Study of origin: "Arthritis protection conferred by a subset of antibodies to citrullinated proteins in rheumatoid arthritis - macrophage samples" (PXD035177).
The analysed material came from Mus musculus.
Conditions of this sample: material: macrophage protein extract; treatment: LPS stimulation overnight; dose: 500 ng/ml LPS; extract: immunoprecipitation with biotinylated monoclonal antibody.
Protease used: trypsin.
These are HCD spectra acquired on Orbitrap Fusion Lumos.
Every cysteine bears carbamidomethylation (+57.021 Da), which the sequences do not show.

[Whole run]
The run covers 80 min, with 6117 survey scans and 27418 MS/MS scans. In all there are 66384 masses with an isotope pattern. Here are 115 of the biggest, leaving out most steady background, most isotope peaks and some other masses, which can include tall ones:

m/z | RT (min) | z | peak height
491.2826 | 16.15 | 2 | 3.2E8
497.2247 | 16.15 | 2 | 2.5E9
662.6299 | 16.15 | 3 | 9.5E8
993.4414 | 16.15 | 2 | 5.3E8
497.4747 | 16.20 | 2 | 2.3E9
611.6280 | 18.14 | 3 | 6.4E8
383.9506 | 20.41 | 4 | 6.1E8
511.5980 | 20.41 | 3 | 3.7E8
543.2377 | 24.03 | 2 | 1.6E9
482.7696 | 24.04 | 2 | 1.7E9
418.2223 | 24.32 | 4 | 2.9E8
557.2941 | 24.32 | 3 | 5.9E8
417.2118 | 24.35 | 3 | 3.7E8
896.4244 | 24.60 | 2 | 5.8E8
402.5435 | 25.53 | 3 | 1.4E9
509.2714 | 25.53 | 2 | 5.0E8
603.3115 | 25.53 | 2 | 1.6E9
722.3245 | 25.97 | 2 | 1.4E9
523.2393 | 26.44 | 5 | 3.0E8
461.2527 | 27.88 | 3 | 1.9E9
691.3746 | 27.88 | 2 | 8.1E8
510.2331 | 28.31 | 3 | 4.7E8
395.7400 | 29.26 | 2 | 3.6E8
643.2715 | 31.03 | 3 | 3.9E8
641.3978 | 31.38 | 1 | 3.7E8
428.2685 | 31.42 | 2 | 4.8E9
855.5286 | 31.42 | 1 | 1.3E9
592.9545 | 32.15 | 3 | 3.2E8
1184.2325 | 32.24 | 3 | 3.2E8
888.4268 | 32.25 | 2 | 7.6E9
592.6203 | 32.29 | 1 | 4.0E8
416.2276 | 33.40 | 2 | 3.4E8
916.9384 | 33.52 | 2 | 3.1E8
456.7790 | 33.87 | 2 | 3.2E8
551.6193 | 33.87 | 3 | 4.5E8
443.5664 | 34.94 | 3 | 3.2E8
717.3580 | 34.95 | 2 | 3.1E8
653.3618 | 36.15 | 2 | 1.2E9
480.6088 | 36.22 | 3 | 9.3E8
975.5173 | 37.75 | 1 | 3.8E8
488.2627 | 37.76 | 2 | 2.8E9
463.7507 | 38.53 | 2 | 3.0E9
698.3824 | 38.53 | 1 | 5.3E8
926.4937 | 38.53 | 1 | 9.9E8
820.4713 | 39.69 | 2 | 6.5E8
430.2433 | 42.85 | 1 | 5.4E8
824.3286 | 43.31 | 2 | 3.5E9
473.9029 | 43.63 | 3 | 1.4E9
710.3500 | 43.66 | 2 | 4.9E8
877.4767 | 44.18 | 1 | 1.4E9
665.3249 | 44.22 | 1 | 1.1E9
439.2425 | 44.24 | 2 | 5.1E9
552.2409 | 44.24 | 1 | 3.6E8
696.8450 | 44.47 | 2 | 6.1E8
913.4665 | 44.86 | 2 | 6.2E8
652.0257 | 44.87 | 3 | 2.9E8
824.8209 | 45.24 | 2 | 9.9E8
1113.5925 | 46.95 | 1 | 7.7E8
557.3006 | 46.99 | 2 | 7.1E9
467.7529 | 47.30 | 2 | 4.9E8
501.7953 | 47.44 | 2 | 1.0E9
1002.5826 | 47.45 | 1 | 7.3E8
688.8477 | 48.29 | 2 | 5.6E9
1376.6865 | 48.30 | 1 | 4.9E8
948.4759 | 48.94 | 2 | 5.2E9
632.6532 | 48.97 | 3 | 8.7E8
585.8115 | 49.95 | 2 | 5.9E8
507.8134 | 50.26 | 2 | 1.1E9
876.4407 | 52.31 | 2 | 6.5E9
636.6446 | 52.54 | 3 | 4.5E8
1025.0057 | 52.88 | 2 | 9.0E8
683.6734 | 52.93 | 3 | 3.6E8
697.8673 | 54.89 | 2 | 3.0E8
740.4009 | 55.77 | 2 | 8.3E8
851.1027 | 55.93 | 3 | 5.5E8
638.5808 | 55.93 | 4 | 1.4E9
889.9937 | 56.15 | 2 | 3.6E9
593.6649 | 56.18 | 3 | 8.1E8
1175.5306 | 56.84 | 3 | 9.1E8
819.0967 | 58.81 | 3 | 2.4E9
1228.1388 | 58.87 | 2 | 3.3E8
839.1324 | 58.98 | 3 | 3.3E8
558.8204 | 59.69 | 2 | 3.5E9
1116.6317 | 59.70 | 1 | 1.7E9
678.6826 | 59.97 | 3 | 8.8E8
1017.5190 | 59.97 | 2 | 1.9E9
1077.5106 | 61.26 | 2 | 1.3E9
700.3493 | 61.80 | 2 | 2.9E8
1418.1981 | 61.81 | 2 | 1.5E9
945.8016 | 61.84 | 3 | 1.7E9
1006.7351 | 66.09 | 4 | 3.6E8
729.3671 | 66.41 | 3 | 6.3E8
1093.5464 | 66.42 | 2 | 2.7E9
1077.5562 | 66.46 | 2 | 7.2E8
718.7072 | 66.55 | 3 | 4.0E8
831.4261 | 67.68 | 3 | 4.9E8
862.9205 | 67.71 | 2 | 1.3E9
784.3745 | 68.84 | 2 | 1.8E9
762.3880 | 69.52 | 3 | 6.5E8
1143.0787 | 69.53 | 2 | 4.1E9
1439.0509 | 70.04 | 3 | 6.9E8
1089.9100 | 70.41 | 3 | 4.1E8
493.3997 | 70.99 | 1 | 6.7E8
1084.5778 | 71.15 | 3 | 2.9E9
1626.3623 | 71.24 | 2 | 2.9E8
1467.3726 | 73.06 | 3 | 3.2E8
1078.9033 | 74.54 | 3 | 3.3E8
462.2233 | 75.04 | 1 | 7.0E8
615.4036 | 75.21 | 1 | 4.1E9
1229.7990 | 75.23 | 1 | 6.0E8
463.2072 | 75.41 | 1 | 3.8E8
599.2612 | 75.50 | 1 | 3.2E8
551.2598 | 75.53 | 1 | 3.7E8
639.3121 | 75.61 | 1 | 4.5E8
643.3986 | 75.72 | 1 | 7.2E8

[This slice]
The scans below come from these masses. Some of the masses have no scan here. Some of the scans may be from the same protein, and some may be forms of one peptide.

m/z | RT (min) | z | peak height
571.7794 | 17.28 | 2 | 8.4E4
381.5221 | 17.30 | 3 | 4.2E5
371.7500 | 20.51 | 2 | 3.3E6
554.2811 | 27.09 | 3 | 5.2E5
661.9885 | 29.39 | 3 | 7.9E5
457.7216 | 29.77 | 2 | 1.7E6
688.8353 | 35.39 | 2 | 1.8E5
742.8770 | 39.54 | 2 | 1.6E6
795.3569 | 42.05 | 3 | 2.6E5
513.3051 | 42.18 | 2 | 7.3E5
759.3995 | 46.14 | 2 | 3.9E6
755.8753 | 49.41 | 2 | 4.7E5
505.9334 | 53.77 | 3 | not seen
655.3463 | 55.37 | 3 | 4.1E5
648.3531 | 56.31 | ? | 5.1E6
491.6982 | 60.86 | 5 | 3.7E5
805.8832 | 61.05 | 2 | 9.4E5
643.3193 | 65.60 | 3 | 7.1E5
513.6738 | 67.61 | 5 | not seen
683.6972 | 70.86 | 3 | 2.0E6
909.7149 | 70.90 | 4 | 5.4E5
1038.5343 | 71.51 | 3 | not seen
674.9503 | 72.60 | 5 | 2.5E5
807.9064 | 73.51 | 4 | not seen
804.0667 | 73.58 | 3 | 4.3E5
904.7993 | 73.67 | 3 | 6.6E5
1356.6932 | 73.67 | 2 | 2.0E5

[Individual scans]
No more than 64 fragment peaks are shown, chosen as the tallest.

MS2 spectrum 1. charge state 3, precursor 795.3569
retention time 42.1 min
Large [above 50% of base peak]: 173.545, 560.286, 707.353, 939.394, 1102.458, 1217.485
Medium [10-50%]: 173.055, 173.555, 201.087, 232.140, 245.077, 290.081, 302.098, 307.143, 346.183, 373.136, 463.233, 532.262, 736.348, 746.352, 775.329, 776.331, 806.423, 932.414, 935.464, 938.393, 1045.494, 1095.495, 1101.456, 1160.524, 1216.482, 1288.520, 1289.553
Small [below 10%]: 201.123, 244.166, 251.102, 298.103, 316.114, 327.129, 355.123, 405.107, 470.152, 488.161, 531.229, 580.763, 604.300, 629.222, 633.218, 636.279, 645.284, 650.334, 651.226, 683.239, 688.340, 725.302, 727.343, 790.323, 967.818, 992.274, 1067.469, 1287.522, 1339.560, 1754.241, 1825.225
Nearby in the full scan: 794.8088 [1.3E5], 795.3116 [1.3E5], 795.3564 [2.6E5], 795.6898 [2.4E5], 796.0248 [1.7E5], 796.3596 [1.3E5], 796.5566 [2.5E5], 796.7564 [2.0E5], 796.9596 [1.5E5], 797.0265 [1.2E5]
Interpretation: IKGTQCEDIN[Deamidated]ECEVFPGVCK
P(correct): 99%
Runners-up: -
Assignments:
  307.143 y2+
  405.107 int. CED
  463.233 y4+
  560.286 y5+
  580.763 b10++
  636.279 b11-H2O++
  645.284 b11++
  688.340 b6+
  707.353 y6+
  725.302 b12++
  775.329 y13-H2O++
  806.423 y7+
  932.414 b8+
  935.464 y8+
  1045.494 b9+
  1095.495 y9+
  1160.524 b10+
  1339.560 y11+

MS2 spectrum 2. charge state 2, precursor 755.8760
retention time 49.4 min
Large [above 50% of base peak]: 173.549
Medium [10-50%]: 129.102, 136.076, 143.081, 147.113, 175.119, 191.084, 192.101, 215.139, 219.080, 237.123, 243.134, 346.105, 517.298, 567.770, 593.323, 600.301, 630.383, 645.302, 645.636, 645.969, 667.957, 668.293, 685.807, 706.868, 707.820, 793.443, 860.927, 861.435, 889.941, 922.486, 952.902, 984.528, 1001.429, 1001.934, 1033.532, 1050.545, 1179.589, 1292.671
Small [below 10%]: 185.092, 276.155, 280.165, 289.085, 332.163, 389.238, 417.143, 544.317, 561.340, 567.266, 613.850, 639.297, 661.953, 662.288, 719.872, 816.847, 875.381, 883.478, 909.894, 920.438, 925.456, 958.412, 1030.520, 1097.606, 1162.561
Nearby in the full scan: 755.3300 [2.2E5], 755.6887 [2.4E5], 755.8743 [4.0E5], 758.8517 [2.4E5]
Interpretation: SMIEQEYLQIEK
P(correct): 99%
Runners-up: -
Assignments:
  129.102 y1-H2O+
  136.076 imm. Y
  147.113 y1+
  191.084 a2+
  219.080 b2+
  276.155 y2+
  332.163 b3+
  389.238 y3+
  517.298 y4+
  630.383 y5+
  793.443 y6+
  922.486 y7+
  1050.545 y8+
  1162.561 y9-NH3+
  1179.589 y9+
  1292.671 y10+

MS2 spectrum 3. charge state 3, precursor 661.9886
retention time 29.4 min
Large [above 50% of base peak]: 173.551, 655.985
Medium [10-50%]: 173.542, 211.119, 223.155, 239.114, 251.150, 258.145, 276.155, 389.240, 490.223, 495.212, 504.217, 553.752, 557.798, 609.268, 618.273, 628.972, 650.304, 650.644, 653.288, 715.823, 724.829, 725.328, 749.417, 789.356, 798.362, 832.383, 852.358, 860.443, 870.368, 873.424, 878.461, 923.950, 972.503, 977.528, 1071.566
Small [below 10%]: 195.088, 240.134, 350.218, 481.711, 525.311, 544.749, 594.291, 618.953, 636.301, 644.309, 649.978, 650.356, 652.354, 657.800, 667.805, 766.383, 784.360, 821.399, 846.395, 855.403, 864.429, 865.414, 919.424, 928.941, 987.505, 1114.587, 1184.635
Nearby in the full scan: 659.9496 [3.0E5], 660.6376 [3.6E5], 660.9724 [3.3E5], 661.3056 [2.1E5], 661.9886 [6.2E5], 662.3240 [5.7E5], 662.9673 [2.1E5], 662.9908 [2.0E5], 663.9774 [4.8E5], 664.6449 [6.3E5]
Interpretation: HTSQNTSNHVEVNFLEK
P(correct): 99%
Runners-up: -
Assignments:
  211.119 a2+
  239.114 b2+
  258.145 y2-H2O+
  276.155 y2+
  389.240 y3+
  495.212 b9-H2O++
  504.217 b9++
  544.749 b10-H2O++
  553.752 b10++
  557.798 y9++
  609.268 b11-H2O++
  618.273 b11++
  650.356 y5+
  655.985 p-H2O+++
  667.805 b12++
  715.823 b13-H2O++
  724.829 b13++
  725.328 b13++ isotope
  749.417 y6+
  789.356 b14-H2O++
  798.362 b14++
  821.399 y14-NH3++
  846.395 b15-NH3++
  852.358 b8-H2O+
  860.443 y7-H2O+
  870.368 b8+
  873.424 y15++
  878.461 y7+
  919.424 b16++
  923.950 y16++
  977.528 y8+
  1114.587 y9+

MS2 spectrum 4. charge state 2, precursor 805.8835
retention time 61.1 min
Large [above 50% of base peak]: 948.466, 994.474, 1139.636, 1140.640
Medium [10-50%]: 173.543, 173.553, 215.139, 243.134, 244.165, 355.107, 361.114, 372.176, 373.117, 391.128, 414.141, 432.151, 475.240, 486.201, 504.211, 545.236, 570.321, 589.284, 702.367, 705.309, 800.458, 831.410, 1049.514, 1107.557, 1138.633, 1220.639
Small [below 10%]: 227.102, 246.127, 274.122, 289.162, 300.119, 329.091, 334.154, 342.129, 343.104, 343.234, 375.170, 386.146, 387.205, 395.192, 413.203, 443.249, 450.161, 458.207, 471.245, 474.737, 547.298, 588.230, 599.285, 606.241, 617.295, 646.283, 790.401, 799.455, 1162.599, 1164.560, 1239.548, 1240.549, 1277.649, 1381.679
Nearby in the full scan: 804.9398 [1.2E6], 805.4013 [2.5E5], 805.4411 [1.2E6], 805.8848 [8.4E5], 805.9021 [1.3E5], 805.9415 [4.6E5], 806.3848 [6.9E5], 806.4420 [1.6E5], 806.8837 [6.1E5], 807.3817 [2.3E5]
Interpretation: ETCLLYEINWGGR
P(correct): 99%
Runners-up: -
Assignments:
  289.162 y3+
  373.117 b3-H2O+
  375.170 int. TCL
  387.205 int. CLL
  391.128 b3+
  475.240 y4+
  486.201 b4-H2O+
  504.211 b4+
  589.284 y5+
  599.285 b5-H2O+
  617.295 b5+
  702.367 y6+
  831.410 y7+
  994.474 y8+
  1107.557 y9+
  1220.639 y10+
Looks chimeric with: IEEVPELPLVVEDK (2+, m/z 804.94): b2+ 243.134, b3+ 372.176, b4+ 471.245, y7+ 799.455, y10+ 1138.633

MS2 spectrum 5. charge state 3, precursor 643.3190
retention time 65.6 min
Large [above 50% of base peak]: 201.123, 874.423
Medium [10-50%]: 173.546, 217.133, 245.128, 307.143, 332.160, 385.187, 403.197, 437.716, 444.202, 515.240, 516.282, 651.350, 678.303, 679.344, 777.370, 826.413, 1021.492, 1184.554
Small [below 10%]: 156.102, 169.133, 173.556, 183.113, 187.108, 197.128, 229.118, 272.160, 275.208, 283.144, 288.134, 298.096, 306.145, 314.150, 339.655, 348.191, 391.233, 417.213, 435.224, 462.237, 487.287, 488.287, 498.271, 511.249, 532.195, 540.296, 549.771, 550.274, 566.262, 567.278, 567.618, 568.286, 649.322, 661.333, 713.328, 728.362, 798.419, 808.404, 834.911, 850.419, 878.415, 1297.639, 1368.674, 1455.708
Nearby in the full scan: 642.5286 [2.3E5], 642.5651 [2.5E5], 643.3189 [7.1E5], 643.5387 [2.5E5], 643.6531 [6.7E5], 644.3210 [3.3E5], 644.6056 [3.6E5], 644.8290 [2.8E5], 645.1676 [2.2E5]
Interpretation: DIPFSAIYFPVYAHCK
P(correct): 99%
Runners-up: -
Assignments:
  169.133 int. PV-CO
  197.128 int. PV
  201.123 a2+
  217.133 int. PF-CO
  229.118 b2+
  245.128 int. PF
  272.160 int. SAI
  288.134 int. FSA-H2O
  298.096 int. HC
  306.145 int. FSA
  307.143 y2+
  314.150 int. PFS-H2O
  332.160 int. PFS
  339.655 y5++
  348.191 int. AIY
  403.197 int. PFSA
  435.224 int. SAIY
  437.716 y7++
  444.202 y3+
  511.249 y8++
  515.240 y4+
  516.282 int. PFSAI
  532.195 int. YAHC
  567.278 y14+++
  567.618 y14+++ isotope
  568.286 int. PVYAH
  649.322 y10++
  678.303 y5+
  679.344 int. PFSAIY
  728.362 y12++
  777.370 y6+
  850.419 y14++
  874.423 y7+
  1021.492 y8+
  1184.554 y9+
  1297.639 y10+
  1368.674 y11+
  1455.708 y12+

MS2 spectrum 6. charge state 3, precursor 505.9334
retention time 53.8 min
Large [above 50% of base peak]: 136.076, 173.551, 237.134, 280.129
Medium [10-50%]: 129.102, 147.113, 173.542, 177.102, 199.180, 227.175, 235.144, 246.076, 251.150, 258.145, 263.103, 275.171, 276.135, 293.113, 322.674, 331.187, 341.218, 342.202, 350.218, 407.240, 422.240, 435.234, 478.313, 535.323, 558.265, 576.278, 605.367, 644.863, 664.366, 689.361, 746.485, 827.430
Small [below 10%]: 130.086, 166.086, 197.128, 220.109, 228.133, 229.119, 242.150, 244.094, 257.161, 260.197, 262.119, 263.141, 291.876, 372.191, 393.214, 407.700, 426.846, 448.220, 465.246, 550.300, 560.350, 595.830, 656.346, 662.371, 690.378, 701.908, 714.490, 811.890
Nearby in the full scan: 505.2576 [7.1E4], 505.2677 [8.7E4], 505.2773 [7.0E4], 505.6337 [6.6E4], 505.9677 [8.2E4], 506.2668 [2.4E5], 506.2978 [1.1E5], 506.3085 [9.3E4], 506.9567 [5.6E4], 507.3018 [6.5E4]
Interpretation: GFKDQIYEIFQK
P(correct): 99%
Runners-up: -
Assignments:
  129.102 y1-H2O+
  130.086 y1-NH3+
  136.076 imm. Y
  147.113 y1+
  177.102 a2+
  257.161 y2-H2O+
  258.145 y2-NH3+
  275.171 y2+
  280.129 b5-NH3++
  422.240 y3+
  448.220 b4+
  535.323 y4+
  558.265 b5-H2O+
  576.278 b5+
  656.346 y10++
  664.366 y5+
  689.361 b6+
  827.430 y6+

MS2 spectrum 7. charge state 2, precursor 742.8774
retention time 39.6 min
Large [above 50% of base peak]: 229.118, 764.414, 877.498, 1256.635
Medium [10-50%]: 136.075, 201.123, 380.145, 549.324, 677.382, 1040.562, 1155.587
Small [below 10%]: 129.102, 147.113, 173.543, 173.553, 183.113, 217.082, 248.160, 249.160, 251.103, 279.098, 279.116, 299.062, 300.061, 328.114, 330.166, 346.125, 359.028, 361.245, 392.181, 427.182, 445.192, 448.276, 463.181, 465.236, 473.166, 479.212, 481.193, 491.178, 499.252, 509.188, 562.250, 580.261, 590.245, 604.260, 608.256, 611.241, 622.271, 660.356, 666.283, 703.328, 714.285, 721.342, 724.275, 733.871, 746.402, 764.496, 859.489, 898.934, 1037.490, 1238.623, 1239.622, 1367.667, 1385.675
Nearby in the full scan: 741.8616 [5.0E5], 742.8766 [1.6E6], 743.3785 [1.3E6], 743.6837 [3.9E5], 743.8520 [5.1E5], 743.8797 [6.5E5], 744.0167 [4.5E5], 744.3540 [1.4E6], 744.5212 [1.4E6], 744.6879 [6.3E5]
Interpretation: VETDYISQTSLTK
P(correct): 99%
Runners-up: -
Assignments:
  129.102 y1-H2O+
  136.075 imm. Y
  147.113 y1+
  201.123 a2+
  217.082 int. TD
  229.118 b2+
  248.160 y2+
  251.103 int. DY-CO
  279.098 int. DY
  328.114 int. ETD-H2O
  330.166 b3+
  346.125 int. ETD
  361.245 y3+
  380.145 int. TDY
  392.181 int. DYI
  427.182 b4-H2O+
  445.192 b4+
  448.276 y4+
  479.212 int. DYIS
  509.188 int. ETDY
  549.324 y5+
  580.261 a5+
  590.245 b5-H2O+
  608.256 b5+
  660.356 y6-NH3+
  677.382 y6+
  703.328 b6-H2O+
  721.342 b6+
  733.871 p-H2O++
  746.402 y7-H2O+
  764.414 y7+
  859.489 y8-H2O+
  877.498 y8+
  1040.562 y9+
  1155.587 y10+
  1238.623 y11-H2O+
  1239.622 y11-H2O+ isotope
  1256.635 y11+
  1367.667 y12-H2O+
  1385.675 y12+

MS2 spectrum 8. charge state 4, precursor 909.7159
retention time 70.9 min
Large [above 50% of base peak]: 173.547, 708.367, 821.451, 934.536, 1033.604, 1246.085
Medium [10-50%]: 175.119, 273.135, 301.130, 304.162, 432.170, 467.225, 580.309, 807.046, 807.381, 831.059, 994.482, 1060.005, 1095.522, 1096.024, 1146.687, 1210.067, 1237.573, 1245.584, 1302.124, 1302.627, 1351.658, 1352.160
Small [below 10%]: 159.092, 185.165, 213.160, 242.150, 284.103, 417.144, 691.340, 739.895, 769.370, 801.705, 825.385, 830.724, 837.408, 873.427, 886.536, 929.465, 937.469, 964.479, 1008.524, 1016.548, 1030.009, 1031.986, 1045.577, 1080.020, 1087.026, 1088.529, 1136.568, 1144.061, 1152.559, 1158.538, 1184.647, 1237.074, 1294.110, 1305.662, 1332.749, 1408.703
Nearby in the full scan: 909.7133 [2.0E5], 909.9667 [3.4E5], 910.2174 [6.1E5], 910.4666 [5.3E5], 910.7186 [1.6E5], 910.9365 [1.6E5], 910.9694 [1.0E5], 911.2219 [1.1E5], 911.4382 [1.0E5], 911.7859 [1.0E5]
Interpretation: NWMNSLGVNPHVNHLYADLQDALVILQLYER
P(correct): 99%
Runners-up: -
Assignments:
  159.092 imm. W
  175.119 y1+
  185.165 int. LV-CO
  213.160 int. LV
  242.150 int. LQ
  273.135 a2+
  284.103 b2-NH3+
  301.130 b2+
  304.162 y2+
  432.170 b3+
  467.225 y3+
  580.309 y4+
  691.340 y5-NH3+
  708.367 y5+
  807.046 b21+++
  807.381 b21+++ isotope
  821.451 y6+
  830.724 b22+++
  831.059 b22+++ isotope
  934.536 y7+
  1031.986 b18++
  1033.604 y8+
  1080.020 b19-NH3++
  1088.529 b19++
  1146.687 y9+
  1152.559 b20++
  1184.647 y20-H2O++
  1210.067 b21++
  1237.074 b22-NH3++
  1237.573 b22-NH3++ isotope
  1245.584 b22++
  1246.085 b22++ isotope
  1302.124 b23++
  1302.627 b23++ isotope
  1332.749 y11+
  1351.658 b24++
  1352.160 b24++ isotope

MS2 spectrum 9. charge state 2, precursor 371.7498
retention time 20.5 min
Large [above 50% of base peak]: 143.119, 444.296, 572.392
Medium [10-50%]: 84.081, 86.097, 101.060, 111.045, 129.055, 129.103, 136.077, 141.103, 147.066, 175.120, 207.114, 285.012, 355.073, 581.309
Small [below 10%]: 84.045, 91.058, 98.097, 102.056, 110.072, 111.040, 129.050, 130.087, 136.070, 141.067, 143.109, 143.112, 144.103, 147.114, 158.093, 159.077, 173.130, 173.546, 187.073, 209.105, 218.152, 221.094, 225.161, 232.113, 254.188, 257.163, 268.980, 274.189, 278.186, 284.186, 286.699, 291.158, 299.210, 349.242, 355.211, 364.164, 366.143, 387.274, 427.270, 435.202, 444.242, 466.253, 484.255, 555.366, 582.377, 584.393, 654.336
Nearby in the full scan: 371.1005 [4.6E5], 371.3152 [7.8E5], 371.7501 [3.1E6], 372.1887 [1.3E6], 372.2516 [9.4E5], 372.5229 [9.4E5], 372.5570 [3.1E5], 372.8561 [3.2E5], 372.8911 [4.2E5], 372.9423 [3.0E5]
Interpretation: GIKGIVR
P(correct): 99%
Runners-up: -
Assignments:
  84.081 imm. K-NH3
  86.097 imm. L/I
  143.119 a2+
  158.093 y1-NH3+
  175.120 y1+
  257.163 y2-NH3+
  274.189 y2+
  278.186 y5-NH3++
  286.699 y5++
  299.210 b3+
  387.274 y3+
  427.270 y4-NH3+
  444.296 y4+
  555.366 y5-NH3+
  572.392 y5+

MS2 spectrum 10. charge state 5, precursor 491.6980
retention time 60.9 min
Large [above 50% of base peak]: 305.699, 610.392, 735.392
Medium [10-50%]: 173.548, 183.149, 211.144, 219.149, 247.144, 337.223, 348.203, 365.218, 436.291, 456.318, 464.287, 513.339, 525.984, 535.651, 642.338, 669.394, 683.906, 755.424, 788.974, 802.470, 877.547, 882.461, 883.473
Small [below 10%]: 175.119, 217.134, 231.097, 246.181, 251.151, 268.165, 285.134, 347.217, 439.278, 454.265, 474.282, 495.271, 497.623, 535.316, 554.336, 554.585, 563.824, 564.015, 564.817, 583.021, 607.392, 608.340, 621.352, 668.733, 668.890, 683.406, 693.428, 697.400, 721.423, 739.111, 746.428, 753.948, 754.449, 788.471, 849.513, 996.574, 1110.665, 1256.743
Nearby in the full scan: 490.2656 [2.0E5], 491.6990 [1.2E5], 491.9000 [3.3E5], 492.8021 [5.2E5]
Interpretation: AGLPLHFFIKPDKLPGLPGPLVK
P(correct): 90%
Runners-up: -
Assignments:
  246.181 y2+
  268.165 int. GLP
  305.699 y6++
  348.203 int. PLH
  365.218 int. PGLP
  439.278 y9++
  454.265 int. IKPD
  456.318 y4+
  464.287 int. PGPLV
  495.271 int. PLHF
  513.339 y5+
  608.340 int. PDKLPG
  610.392 y6+
  642.338 int. PLHFF
  755.424 int. PLHFFI
  877.547 y9+
  996.574 b9+

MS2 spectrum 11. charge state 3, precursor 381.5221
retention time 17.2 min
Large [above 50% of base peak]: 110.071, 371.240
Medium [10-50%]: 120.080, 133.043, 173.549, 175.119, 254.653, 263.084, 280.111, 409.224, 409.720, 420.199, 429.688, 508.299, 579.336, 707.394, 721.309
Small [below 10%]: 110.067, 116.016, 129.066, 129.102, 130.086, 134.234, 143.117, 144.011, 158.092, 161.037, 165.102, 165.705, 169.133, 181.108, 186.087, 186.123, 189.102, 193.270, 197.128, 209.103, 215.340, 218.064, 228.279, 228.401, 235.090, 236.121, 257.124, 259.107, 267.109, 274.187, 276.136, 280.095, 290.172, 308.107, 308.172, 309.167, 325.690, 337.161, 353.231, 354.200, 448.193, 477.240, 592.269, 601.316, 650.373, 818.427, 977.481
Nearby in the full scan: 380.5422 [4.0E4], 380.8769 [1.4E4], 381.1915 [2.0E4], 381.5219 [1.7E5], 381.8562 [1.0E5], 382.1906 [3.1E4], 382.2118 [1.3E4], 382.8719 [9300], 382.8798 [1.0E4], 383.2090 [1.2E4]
Interpretation: CFQGAAHPVR
P(correct): 99%
Runners-up: -
Assignments:
  110.071 imm. H
  120.080 imm. F
  129.066 int. GA
  133.043 a1+
  158.092 y1-NH3+
  169.133 int. PV-CO
  175.119 y1+
  181.108 int. AH-CO
  186.087 int. QG
  186.123 y3++
  197.128 int. PV
  209.103 int. AH
  254.653 y4++
  257.124 int. QGA
  274.187 y2+
  276.136 int. FQ
  280.111 a2+
  290.172 y5++
  308.107 b2+
  325.690 y6++
  337.161 int. GAAH
  353.231 y3-H2O+
  354.200 y7++
  371.240 y3+
  409.720 y8-NH3++
  508.299 y4+
  579.336 y5+
  650.373 y6+
  707.394 y7+
  818.427 y8-NH3+

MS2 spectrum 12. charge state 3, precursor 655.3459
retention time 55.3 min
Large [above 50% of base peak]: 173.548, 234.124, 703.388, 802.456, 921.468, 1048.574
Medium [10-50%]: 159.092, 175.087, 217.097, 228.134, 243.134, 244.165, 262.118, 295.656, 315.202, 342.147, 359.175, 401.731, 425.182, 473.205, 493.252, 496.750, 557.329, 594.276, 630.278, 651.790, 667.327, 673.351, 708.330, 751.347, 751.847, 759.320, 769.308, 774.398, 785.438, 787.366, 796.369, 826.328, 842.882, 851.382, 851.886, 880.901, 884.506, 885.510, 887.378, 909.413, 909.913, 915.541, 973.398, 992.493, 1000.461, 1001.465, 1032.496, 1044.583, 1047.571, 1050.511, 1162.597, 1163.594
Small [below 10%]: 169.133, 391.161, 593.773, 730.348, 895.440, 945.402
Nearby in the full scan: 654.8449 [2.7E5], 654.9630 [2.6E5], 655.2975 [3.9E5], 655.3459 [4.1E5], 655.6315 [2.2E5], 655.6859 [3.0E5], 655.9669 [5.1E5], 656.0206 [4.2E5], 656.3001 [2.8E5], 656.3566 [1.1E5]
Interpretation: none found

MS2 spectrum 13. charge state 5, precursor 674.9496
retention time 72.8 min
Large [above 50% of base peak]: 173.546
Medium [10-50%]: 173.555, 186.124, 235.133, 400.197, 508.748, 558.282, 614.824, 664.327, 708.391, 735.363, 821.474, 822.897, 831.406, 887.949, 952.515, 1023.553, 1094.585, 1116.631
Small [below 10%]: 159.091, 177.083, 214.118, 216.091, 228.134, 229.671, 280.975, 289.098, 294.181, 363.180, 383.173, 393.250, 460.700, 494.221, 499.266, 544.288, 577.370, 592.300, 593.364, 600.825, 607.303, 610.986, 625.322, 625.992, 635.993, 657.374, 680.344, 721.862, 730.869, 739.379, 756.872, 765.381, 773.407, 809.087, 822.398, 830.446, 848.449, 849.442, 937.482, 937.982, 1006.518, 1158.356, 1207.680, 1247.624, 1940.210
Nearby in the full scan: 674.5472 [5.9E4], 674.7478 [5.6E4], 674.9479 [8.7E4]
Interpretation: RHLEEHVDVLMTSNIVQCLAAMLDTVVFK with an M+2 precursor
P(correct): 99%
Runners-up: -
Assignments:
  294.181 y2+
  393.250 y3+
  508.748 b8++
  558.282 b9++
  592.300 b15+++
  593.364 y5+
  614.824 b10++
  625.322 b16+++
  680.344 b11++
  708.391 y6+
  721.862 b12-H2O++
  730.869 b12++
  739.379 y13-H2O++
  765.381 b13-H2O++
  821.474 y7+
  822.398 b14-H2O++
  822.897 b14-NH3++
  831.406 b14++
  887.949 b15++
  937.482 b16++
  937.982 b16++ isotope
  952.515 y8+
  1006.518 y9-NH3+
  1023.553 y9+
  1094.585 y10+
  1207.680 y11+

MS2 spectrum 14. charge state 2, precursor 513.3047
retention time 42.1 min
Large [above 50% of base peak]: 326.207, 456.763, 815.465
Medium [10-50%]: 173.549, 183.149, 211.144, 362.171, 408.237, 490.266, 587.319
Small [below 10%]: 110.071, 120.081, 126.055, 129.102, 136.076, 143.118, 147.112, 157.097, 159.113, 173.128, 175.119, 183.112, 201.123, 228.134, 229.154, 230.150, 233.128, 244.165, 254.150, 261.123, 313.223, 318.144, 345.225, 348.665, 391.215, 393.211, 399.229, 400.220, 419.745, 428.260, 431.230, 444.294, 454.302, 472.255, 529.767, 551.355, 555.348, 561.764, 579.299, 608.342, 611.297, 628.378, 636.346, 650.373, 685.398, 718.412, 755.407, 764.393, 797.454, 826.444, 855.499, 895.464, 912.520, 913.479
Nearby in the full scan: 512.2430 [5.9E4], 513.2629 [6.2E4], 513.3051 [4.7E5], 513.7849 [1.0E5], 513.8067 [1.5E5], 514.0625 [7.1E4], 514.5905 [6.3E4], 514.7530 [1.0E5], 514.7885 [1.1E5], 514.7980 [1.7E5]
Interpretation: LPPYTKPPL
P(correct): 99%
Runners-up: -
Assignments:
  136.076 imm. Y
  183.149 a2+
  211.144 b2+
  229.154 y2+
  230.150 int. TK
  233.128 int. PY-CO
  261.123 int. PY
  326.207 y3+
  362.171 int. PYT
  393.211 int. YTK
  399.229 b7++
  408.237 y7++
  454.302 y4+
  456.763 y8++
  490.266 int. PYTK
  555.348 y5+
  587.319 int. PPYTK
  718.412 y6+
  797.454 b7+
  815.465 y7+
  912.520 y8+

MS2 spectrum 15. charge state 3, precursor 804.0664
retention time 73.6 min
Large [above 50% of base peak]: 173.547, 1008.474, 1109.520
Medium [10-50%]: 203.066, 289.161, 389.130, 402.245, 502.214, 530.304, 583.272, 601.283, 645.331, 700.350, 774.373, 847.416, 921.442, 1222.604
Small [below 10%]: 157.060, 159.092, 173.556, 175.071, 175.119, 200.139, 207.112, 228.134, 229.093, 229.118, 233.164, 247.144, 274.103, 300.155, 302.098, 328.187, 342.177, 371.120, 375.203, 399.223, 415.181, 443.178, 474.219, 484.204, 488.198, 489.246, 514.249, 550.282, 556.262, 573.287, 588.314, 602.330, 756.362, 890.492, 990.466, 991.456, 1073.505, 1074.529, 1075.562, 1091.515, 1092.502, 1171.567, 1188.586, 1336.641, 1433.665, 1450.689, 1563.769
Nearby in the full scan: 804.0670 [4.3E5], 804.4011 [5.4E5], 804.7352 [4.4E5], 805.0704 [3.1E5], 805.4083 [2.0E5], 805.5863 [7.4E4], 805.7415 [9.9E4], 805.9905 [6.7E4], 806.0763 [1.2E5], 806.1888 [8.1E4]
Interpretation: SDADLVVFLNNLTSFEDQLNR
P(correct): 99%
Runners-up: -
Assignments:
  175.071 a2+
  175.119 y1+
  200.139 int. LN-CO
  203.066 b2+
  228.134 int. LN
  229.093 int. NN
  229.118 int. DL
  247.144 int. VF
  274.103 b3+
  289.161 y2+
  300.155 int. ADL
  302.098 int. DAD
  328.187 int. DLV
  342.177 int. LNN
  371.120 b4-H2O+
  375.203 int. FLN
  389.130 b4+
  399.223 int. ADLV
  402.245 y3+
  415.181 int. DADL
  474.219 a5+
  484.204 b5-H2O+
  489.246 int. FLNN
  502.214 b5+
  530.304 y4+
  573.287 a6+
  583.272 b6-H2O+
  601.283 b6+
  645.331 y5+
  700.350 b7+
  756.362 y6-H2O+
  774.373 y6+
  847.416 b8+
  921.442 y7+
  990.466 y8-H2O+
  1008.474 y8+
  1091.515 y9-H2O+
  1092.502 y9-NH3+
  1109.520 y9+
  1171.567 b11-NH3+
  1188.586 b11+
  1222.604 y10+
  1336.641 y11+
  1433.665 y12-NH3+
  1450.689 y12+
  1563.769 y13+

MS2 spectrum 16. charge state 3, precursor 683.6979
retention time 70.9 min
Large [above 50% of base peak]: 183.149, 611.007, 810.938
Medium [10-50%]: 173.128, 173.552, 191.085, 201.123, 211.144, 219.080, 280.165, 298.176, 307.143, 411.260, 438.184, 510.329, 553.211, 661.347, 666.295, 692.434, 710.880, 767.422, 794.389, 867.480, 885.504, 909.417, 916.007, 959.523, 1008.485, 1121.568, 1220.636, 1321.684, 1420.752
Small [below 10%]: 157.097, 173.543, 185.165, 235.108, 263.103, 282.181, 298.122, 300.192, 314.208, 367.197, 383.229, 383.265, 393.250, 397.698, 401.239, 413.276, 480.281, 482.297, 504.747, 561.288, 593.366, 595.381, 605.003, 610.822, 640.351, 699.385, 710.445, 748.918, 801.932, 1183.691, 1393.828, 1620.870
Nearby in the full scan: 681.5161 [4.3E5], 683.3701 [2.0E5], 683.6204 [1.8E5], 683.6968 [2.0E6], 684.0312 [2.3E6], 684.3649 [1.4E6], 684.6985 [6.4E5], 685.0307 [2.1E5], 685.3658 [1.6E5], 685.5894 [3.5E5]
Interpretation: MSPLSIVTVLVDKIDMCK
P(correct): 99%
Runners-up: -
Assignments:
  173.128 int. LS-CO
  183.149 int. PL-CO
  191.085 a2+
  201.123 int. LS
  211.144 int. PL
  219.080 b2+
  280.165 int. SPL-H2O
  282.181 int. SIV-H2O
  298.122 b3-H2O+
  298.176 int. SPL
  300.192 int. SIV
  307.143 y2+
  314.208 int. LSI
  397.698 y6++
  401.239 int. SIVT
  411.260 int. PLSI
  413.276 int. LSIV
  438.184 y3+
  504.747 y8++
  510.329 int. PLSIV
  553.211 y4+
  561.288 y9++
  610.822 y10++
  611.007 y16+++
  661.347 y11++
  666.295 y5+
  710.880 y12++
  767.422 y13++
  794.389 y6+
  801.932 y14-H2O++
  810.938 y14++
  867.480 y15++
  909.417 y7+
  916.007 y16++
  959.523 y17++
  1008.485 y8+
  1121.568 y9+
  1220.636 y10+
  1321.684 y11+
  1420.752 y12+
  1620.870 y14+

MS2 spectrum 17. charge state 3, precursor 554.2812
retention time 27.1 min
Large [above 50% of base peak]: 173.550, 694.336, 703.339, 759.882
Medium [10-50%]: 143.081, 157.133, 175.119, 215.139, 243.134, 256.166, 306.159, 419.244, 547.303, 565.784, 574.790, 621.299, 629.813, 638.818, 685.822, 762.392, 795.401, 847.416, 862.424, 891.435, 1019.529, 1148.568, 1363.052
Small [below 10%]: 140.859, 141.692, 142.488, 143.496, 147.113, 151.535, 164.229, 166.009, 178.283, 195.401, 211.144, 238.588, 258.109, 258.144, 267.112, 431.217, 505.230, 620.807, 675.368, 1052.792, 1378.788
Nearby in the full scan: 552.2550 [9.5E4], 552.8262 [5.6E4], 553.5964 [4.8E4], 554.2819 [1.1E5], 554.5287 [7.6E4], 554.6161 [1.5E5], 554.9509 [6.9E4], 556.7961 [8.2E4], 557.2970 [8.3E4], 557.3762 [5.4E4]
Interpretation: AALEQEKESQQLMR
P(correct): 99%
Runners-up: -
Assignments:
  143.081 b2+
  175.119 y1+
  215.139 int. LE-CO
  243.134 int. LE
  256.166 b3+
  258.109 int. EQ
  258.144 int. EK
  306.159 y2+
  419.244 y3+
  547.303 y4+
  565.784 y9-H2O++
  574.790 y9++
  629.813 y10-H2O++
  638.818 y10++
  694.336 y11-H2O++
  703.339 y11++
  759.882 y12++
  762.392 y6+
  795.401 y13++
  891.435 y7+
  1019.529 y8+
  1148.568 y9+

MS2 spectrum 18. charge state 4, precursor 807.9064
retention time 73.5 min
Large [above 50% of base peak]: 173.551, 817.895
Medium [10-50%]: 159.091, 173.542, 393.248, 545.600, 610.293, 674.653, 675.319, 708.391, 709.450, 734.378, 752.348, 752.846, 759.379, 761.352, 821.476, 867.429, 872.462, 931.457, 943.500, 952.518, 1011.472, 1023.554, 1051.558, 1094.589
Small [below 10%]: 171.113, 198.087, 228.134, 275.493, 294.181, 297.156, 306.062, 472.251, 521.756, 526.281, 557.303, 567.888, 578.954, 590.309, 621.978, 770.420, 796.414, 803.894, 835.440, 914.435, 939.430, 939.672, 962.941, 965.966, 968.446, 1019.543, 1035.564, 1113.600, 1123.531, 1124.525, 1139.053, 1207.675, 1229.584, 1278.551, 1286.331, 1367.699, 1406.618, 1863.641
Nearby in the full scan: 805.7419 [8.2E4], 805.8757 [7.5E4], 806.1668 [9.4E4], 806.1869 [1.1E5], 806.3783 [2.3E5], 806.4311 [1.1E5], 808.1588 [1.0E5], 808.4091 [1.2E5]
Interpretation: HLEEHVDVLM[Oxidation]TSNIVQCLAAMLDTVVFK
P(correct): 90%
Runners-up: -
Assignments:
  228.134 int. NI
  294.181 y2+
  393.248 y3+
  545.600 b14+++
  610.293 b10++
  674.653 b17+++
  708.391 y6+
  752.348 b13-H2O++
  752.846 b13-NH3++
  761.352 b13++
  817.895 b14++
  821.476 y7+
  867.429 b15++
  931.457 b16++
  952.518 y8+
  1011.472 b17++
  1023.554 y9+
  1094.589 y10+
  1139.053 b20++
  1207.675 y11+
  1367.699 y12+

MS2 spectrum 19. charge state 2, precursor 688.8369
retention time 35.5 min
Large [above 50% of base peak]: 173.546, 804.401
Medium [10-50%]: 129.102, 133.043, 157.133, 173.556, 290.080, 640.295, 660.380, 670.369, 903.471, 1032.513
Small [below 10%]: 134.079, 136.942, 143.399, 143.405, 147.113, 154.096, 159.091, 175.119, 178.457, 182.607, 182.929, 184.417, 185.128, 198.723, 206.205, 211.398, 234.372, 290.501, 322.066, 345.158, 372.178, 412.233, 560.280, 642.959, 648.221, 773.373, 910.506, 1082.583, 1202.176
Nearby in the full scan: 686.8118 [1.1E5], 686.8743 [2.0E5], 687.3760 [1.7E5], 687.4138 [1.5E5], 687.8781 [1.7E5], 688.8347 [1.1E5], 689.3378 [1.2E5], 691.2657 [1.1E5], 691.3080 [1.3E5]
Interpretation: ALCEVGCNVNIK
P(correct): 90%
Runners-up: -
Assignments:
  129.102 y1-H2O+
  133.043 imm. C(cam)
  147.113 y1+
  157.133 a2+
  185.128 b2+
  345.158 b3+
  804.401 y7+
  903.471 y8+
  1032.513 y9+

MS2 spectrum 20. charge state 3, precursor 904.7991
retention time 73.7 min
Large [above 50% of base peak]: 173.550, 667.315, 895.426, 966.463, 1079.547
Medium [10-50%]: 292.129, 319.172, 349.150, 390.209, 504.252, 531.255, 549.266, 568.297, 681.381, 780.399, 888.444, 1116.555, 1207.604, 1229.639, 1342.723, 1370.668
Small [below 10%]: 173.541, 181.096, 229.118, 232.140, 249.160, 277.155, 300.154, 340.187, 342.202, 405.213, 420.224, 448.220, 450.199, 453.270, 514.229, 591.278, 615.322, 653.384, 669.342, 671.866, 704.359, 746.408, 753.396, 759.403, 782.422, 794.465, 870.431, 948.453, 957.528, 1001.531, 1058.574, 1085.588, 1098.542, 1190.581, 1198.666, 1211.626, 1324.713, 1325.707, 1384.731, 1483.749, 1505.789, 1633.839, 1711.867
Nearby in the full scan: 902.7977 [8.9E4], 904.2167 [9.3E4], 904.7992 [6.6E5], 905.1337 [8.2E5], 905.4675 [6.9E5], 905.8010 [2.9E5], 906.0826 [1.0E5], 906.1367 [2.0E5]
Interpretation: YGQVTPLEIDILYQLADLYNASGR
P(correct): 99%
Runners-up: -
Assignments:
  229.118 int. ID
  232.140 y2+
  249.160 int. LY-CO
  277.155 int. LY
  292.129 int. YQ
  300.154 int. LAD
  319.172 y3+
  340.187 int. PLE
  342.202 int. IDI
  349.150 b3+
  390.209 y4+
  405.213 int. LYQ
  420.224 a4+
  448.220 b4+
  453.270 int. PLEI
  504.252 y5+
  531.255 b5-H2O+
  549.266 b5+
  568.297 int. PLEID
  667.315 y6+
  681.381 int. PLEIDI
  759.403 b7+
  780.399 y7+
  870.431 b8-H2O+
  888.444 b8+
  895.426 y8+
  948.453 y9-H2O+
  966.463 y9+
  1001.531 b9+
  1079.547 y10+
  1098.542 b10-H2O+
  1116.555 b10+
  1190.581 y11-NH3+
  1207.604 y11+
  1211.626 b11-H2O+
  1229.639 b11+
  1324.713 b12-H2O+
  1325.707 b12-NH3+
  1342.723 b12+
  1370.668 y12+
  1483.749 y13+
  1505.789 b13+
  1633.839 b14+
  1711.867 y15+

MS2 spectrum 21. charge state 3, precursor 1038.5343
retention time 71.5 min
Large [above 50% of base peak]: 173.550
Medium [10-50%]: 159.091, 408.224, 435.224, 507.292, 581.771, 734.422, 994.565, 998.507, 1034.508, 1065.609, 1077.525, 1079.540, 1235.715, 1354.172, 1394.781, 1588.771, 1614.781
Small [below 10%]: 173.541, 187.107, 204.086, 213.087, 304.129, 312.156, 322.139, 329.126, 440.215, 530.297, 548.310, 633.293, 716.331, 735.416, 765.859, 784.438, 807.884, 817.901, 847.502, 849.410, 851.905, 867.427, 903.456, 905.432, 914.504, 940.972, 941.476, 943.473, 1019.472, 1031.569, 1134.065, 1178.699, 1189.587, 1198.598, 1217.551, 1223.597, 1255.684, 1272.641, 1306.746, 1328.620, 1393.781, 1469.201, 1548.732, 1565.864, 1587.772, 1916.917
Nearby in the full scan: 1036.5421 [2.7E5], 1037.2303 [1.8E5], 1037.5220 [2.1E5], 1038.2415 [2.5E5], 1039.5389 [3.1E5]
Interpretation: SSFLLDNQNSQNTVTASAGIAFLNIVNFK
P(correct): 99%
Runners-up: -
Assignments:
  304.129 b3-H2O+
  322.139 b3+
  408.224 y3+
  435.224 b4+
  507.292 y4+
  530.297 b5-H2O+
  548.310 b5+
  734.422 y6+
  847.502 y7+
  905.432 b8+
  994.565 y8+
  1019.472 b9+
  1065.609 y9+
  1178.699 y10+
  1217.551 b11-NH3+
  1235.715 y11+
  1306.746 y12+
  1393.781 y13+
  1394.781 y13+ isotope
  1548.732 b14+
  1565.864 y15+

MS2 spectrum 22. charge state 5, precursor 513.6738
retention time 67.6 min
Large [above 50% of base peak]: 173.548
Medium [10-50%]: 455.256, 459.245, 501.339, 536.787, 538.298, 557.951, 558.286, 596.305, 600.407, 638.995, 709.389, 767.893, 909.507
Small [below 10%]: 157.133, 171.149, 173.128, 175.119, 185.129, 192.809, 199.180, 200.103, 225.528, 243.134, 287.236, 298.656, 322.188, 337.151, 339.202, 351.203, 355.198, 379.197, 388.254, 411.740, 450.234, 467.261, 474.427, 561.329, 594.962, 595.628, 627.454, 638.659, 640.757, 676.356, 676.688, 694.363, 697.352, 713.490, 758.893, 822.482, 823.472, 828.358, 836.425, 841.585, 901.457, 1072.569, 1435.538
Interpretation: AQGPLAILEHFDTVYSILHHFR
P(correct): 99%
Runners-up: -
Assignments:
  157.133 int. LA-CO
  175.119 y1+
  185.129 int. LA
  200.103 b2+
  243.134 int. LE
  298.656 y4++
  322.188 y2+
  337.151 b4-NH3+
  339.202 int. GPLA
  355.198 y5++
  411.740 y6++
  450.234 b5-NH3+
  455.256 y7++
  459.245 y3+
  467.261 b5+
  536.787 y8++
  538.298 b6+
  557.951 y13+++
  558.286 y13+++ isotope
  596.305 y4+
  638.659 y15+++
  638.995 y15+++ isotope
  676.356 y16+++
  676.688 y16+++ isotope
  694.363 y11++
  697.352 b13++
  709.389 y5+
  758.893 y12-H2O++
  767.893 y12++
  836.425 y13++
  909.507 y7+
  1072.569 y8+

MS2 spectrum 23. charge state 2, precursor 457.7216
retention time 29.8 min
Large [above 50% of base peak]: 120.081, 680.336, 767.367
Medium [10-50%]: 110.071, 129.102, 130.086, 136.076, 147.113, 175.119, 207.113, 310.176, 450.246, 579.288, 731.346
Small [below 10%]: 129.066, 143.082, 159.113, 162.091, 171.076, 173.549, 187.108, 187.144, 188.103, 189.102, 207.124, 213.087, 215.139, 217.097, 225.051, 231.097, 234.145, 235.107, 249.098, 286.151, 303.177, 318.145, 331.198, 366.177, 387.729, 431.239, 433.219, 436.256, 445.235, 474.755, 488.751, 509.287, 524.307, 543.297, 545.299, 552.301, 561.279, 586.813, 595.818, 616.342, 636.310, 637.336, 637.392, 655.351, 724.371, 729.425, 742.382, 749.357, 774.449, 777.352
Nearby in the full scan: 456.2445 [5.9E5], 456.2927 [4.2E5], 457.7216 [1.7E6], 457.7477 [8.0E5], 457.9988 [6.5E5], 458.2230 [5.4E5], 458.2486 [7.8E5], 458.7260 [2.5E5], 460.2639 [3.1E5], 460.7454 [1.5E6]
Interpretation: FSTEFQR
P(correct): 99%
Runners-up: -
Assignments:
  120.081 imm. F
  175.119 y1+
  207.113 a2+
  213.087 int. TE-H2O
  217.097 b2-H2O+
  231.097 int. TE
  235.107 b2+
  286.151 y2-NH3+
  303.177 y2+
  318.145 b3-H2O+
  433.219 y3-NH3+
  450.246 y3+
  561.279 y4-H2O+
  579.288 y4+
  680.336 y5+
  749.357 y6-H2O+
  767.367 y6+

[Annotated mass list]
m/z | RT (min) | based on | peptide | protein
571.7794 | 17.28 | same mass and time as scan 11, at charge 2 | CFQGAAHPVR | Oas1a (or a close relative)
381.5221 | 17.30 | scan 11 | CFQGAAHPVR | Oas1a (or a close relative)
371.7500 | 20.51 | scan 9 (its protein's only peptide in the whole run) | GIKGIVR | Cpxm2 (rests on one peptide)
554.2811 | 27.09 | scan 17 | AALEQEKESQQLMR | Eea1
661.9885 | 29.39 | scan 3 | HTSQNTSNHVEVNFLEK | Apobec1
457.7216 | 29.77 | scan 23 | FSTEFQR | Mpeg1
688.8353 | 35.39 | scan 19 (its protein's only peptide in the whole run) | ALCEVGCNVNIK | Dapk1 (rests on one peptide)
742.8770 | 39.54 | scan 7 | VETDYISQTSLTK | Mpeg1
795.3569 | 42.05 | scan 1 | IKGTQCEDIN[Deamidated]ECEVFPGVCK | Fbn1
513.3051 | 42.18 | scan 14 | LPPYTKPPL | Mpeg1
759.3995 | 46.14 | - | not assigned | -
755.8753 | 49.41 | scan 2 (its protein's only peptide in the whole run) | SMIEQEYLQIEK | Tdrd7 (rests on one peptide)
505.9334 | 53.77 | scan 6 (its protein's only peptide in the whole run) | GFKDQIYEIFQK | Eif4a2 (rests on one peptide)
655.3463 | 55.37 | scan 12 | not assigned | -
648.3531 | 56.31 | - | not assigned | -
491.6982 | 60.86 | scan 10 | AGLPLHFFIKPDKLPGLPGPLVK | Mpeg1
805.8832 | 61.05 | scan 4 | ETCLLYEINWGGR | Apobec1
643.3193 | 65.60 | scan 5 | DIPFSAIYFPVYAHCK | Slc25a12
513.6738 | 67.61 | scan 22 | AQGPLAILEHFDTVYSILHHFR | Ncapd2
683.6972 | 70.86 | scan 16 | MSPLSIVTVLVDKIDMCK | Acot9
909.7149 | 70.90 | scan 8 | NWMNSLGVNPHVNHLYADLQDALVILQLYER | Pls3
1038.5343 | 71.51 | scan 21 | SSFLLDNQNSQNTVTASAGIAFLNIVNFK | Mpeg1
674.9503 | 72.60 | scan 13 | RHLEEHVDVLMTSNIVQCLAAMLDTVVFK with an M+2 precursor | Psmd14
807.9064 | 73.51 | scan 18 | HLEEHVDVLM[Oxidation]TSNIVQCLAAMLDTVVFK | Psmd14
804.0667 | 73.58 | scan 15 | SDADLVVFLNNLTSFEDQLNR | Oas1a
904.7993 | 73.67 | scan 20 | YGQVTPLEIDILYQLADLYNASGR | Slc25a12
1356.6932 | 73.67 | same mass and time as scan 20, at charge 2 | YGQVTPLEIDILYQLADLYNASGR | Slc25a12

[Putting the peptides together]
- Scans 3 and 4: 2 peptides of C->U-editing enzyme APOBEC-1 (Apobec1, P51908). These scans cover residues 35-47 and 53-69 of its 229 residues.
- Scans 5 and 20: 2 peptides of Electrogenic aspartate/glutamate antiporter SLC25A12, mitochondrial (Slc25a12, Q8BH59). These scans cover residues 260-283 and 491-506 of its 677 residues.
- Scans 7, 10, 14, 21 and 23: 5 peptides of Macrophage-expressed gene 1 protein (Mpeg1, A1L314). These scans cover residues 129-135, 223-264, 306-328 and 590-598 of its 713 residues.
- Scans 11 and 15: 2 peptides of 2'-5'-oligoadenylate synthase 1A (Oas1a, P11928). These scans cover residues 46-55 and 75-95 of its 367 residues. 1 of the peptides could also come from a close relative.
- Scans 13 and 18: 2 peptides of 26S proteasome non-ATPase regulatory subunit 14 (Psmd14, O35593). These scans cover residues 282-310 of its 310 residues.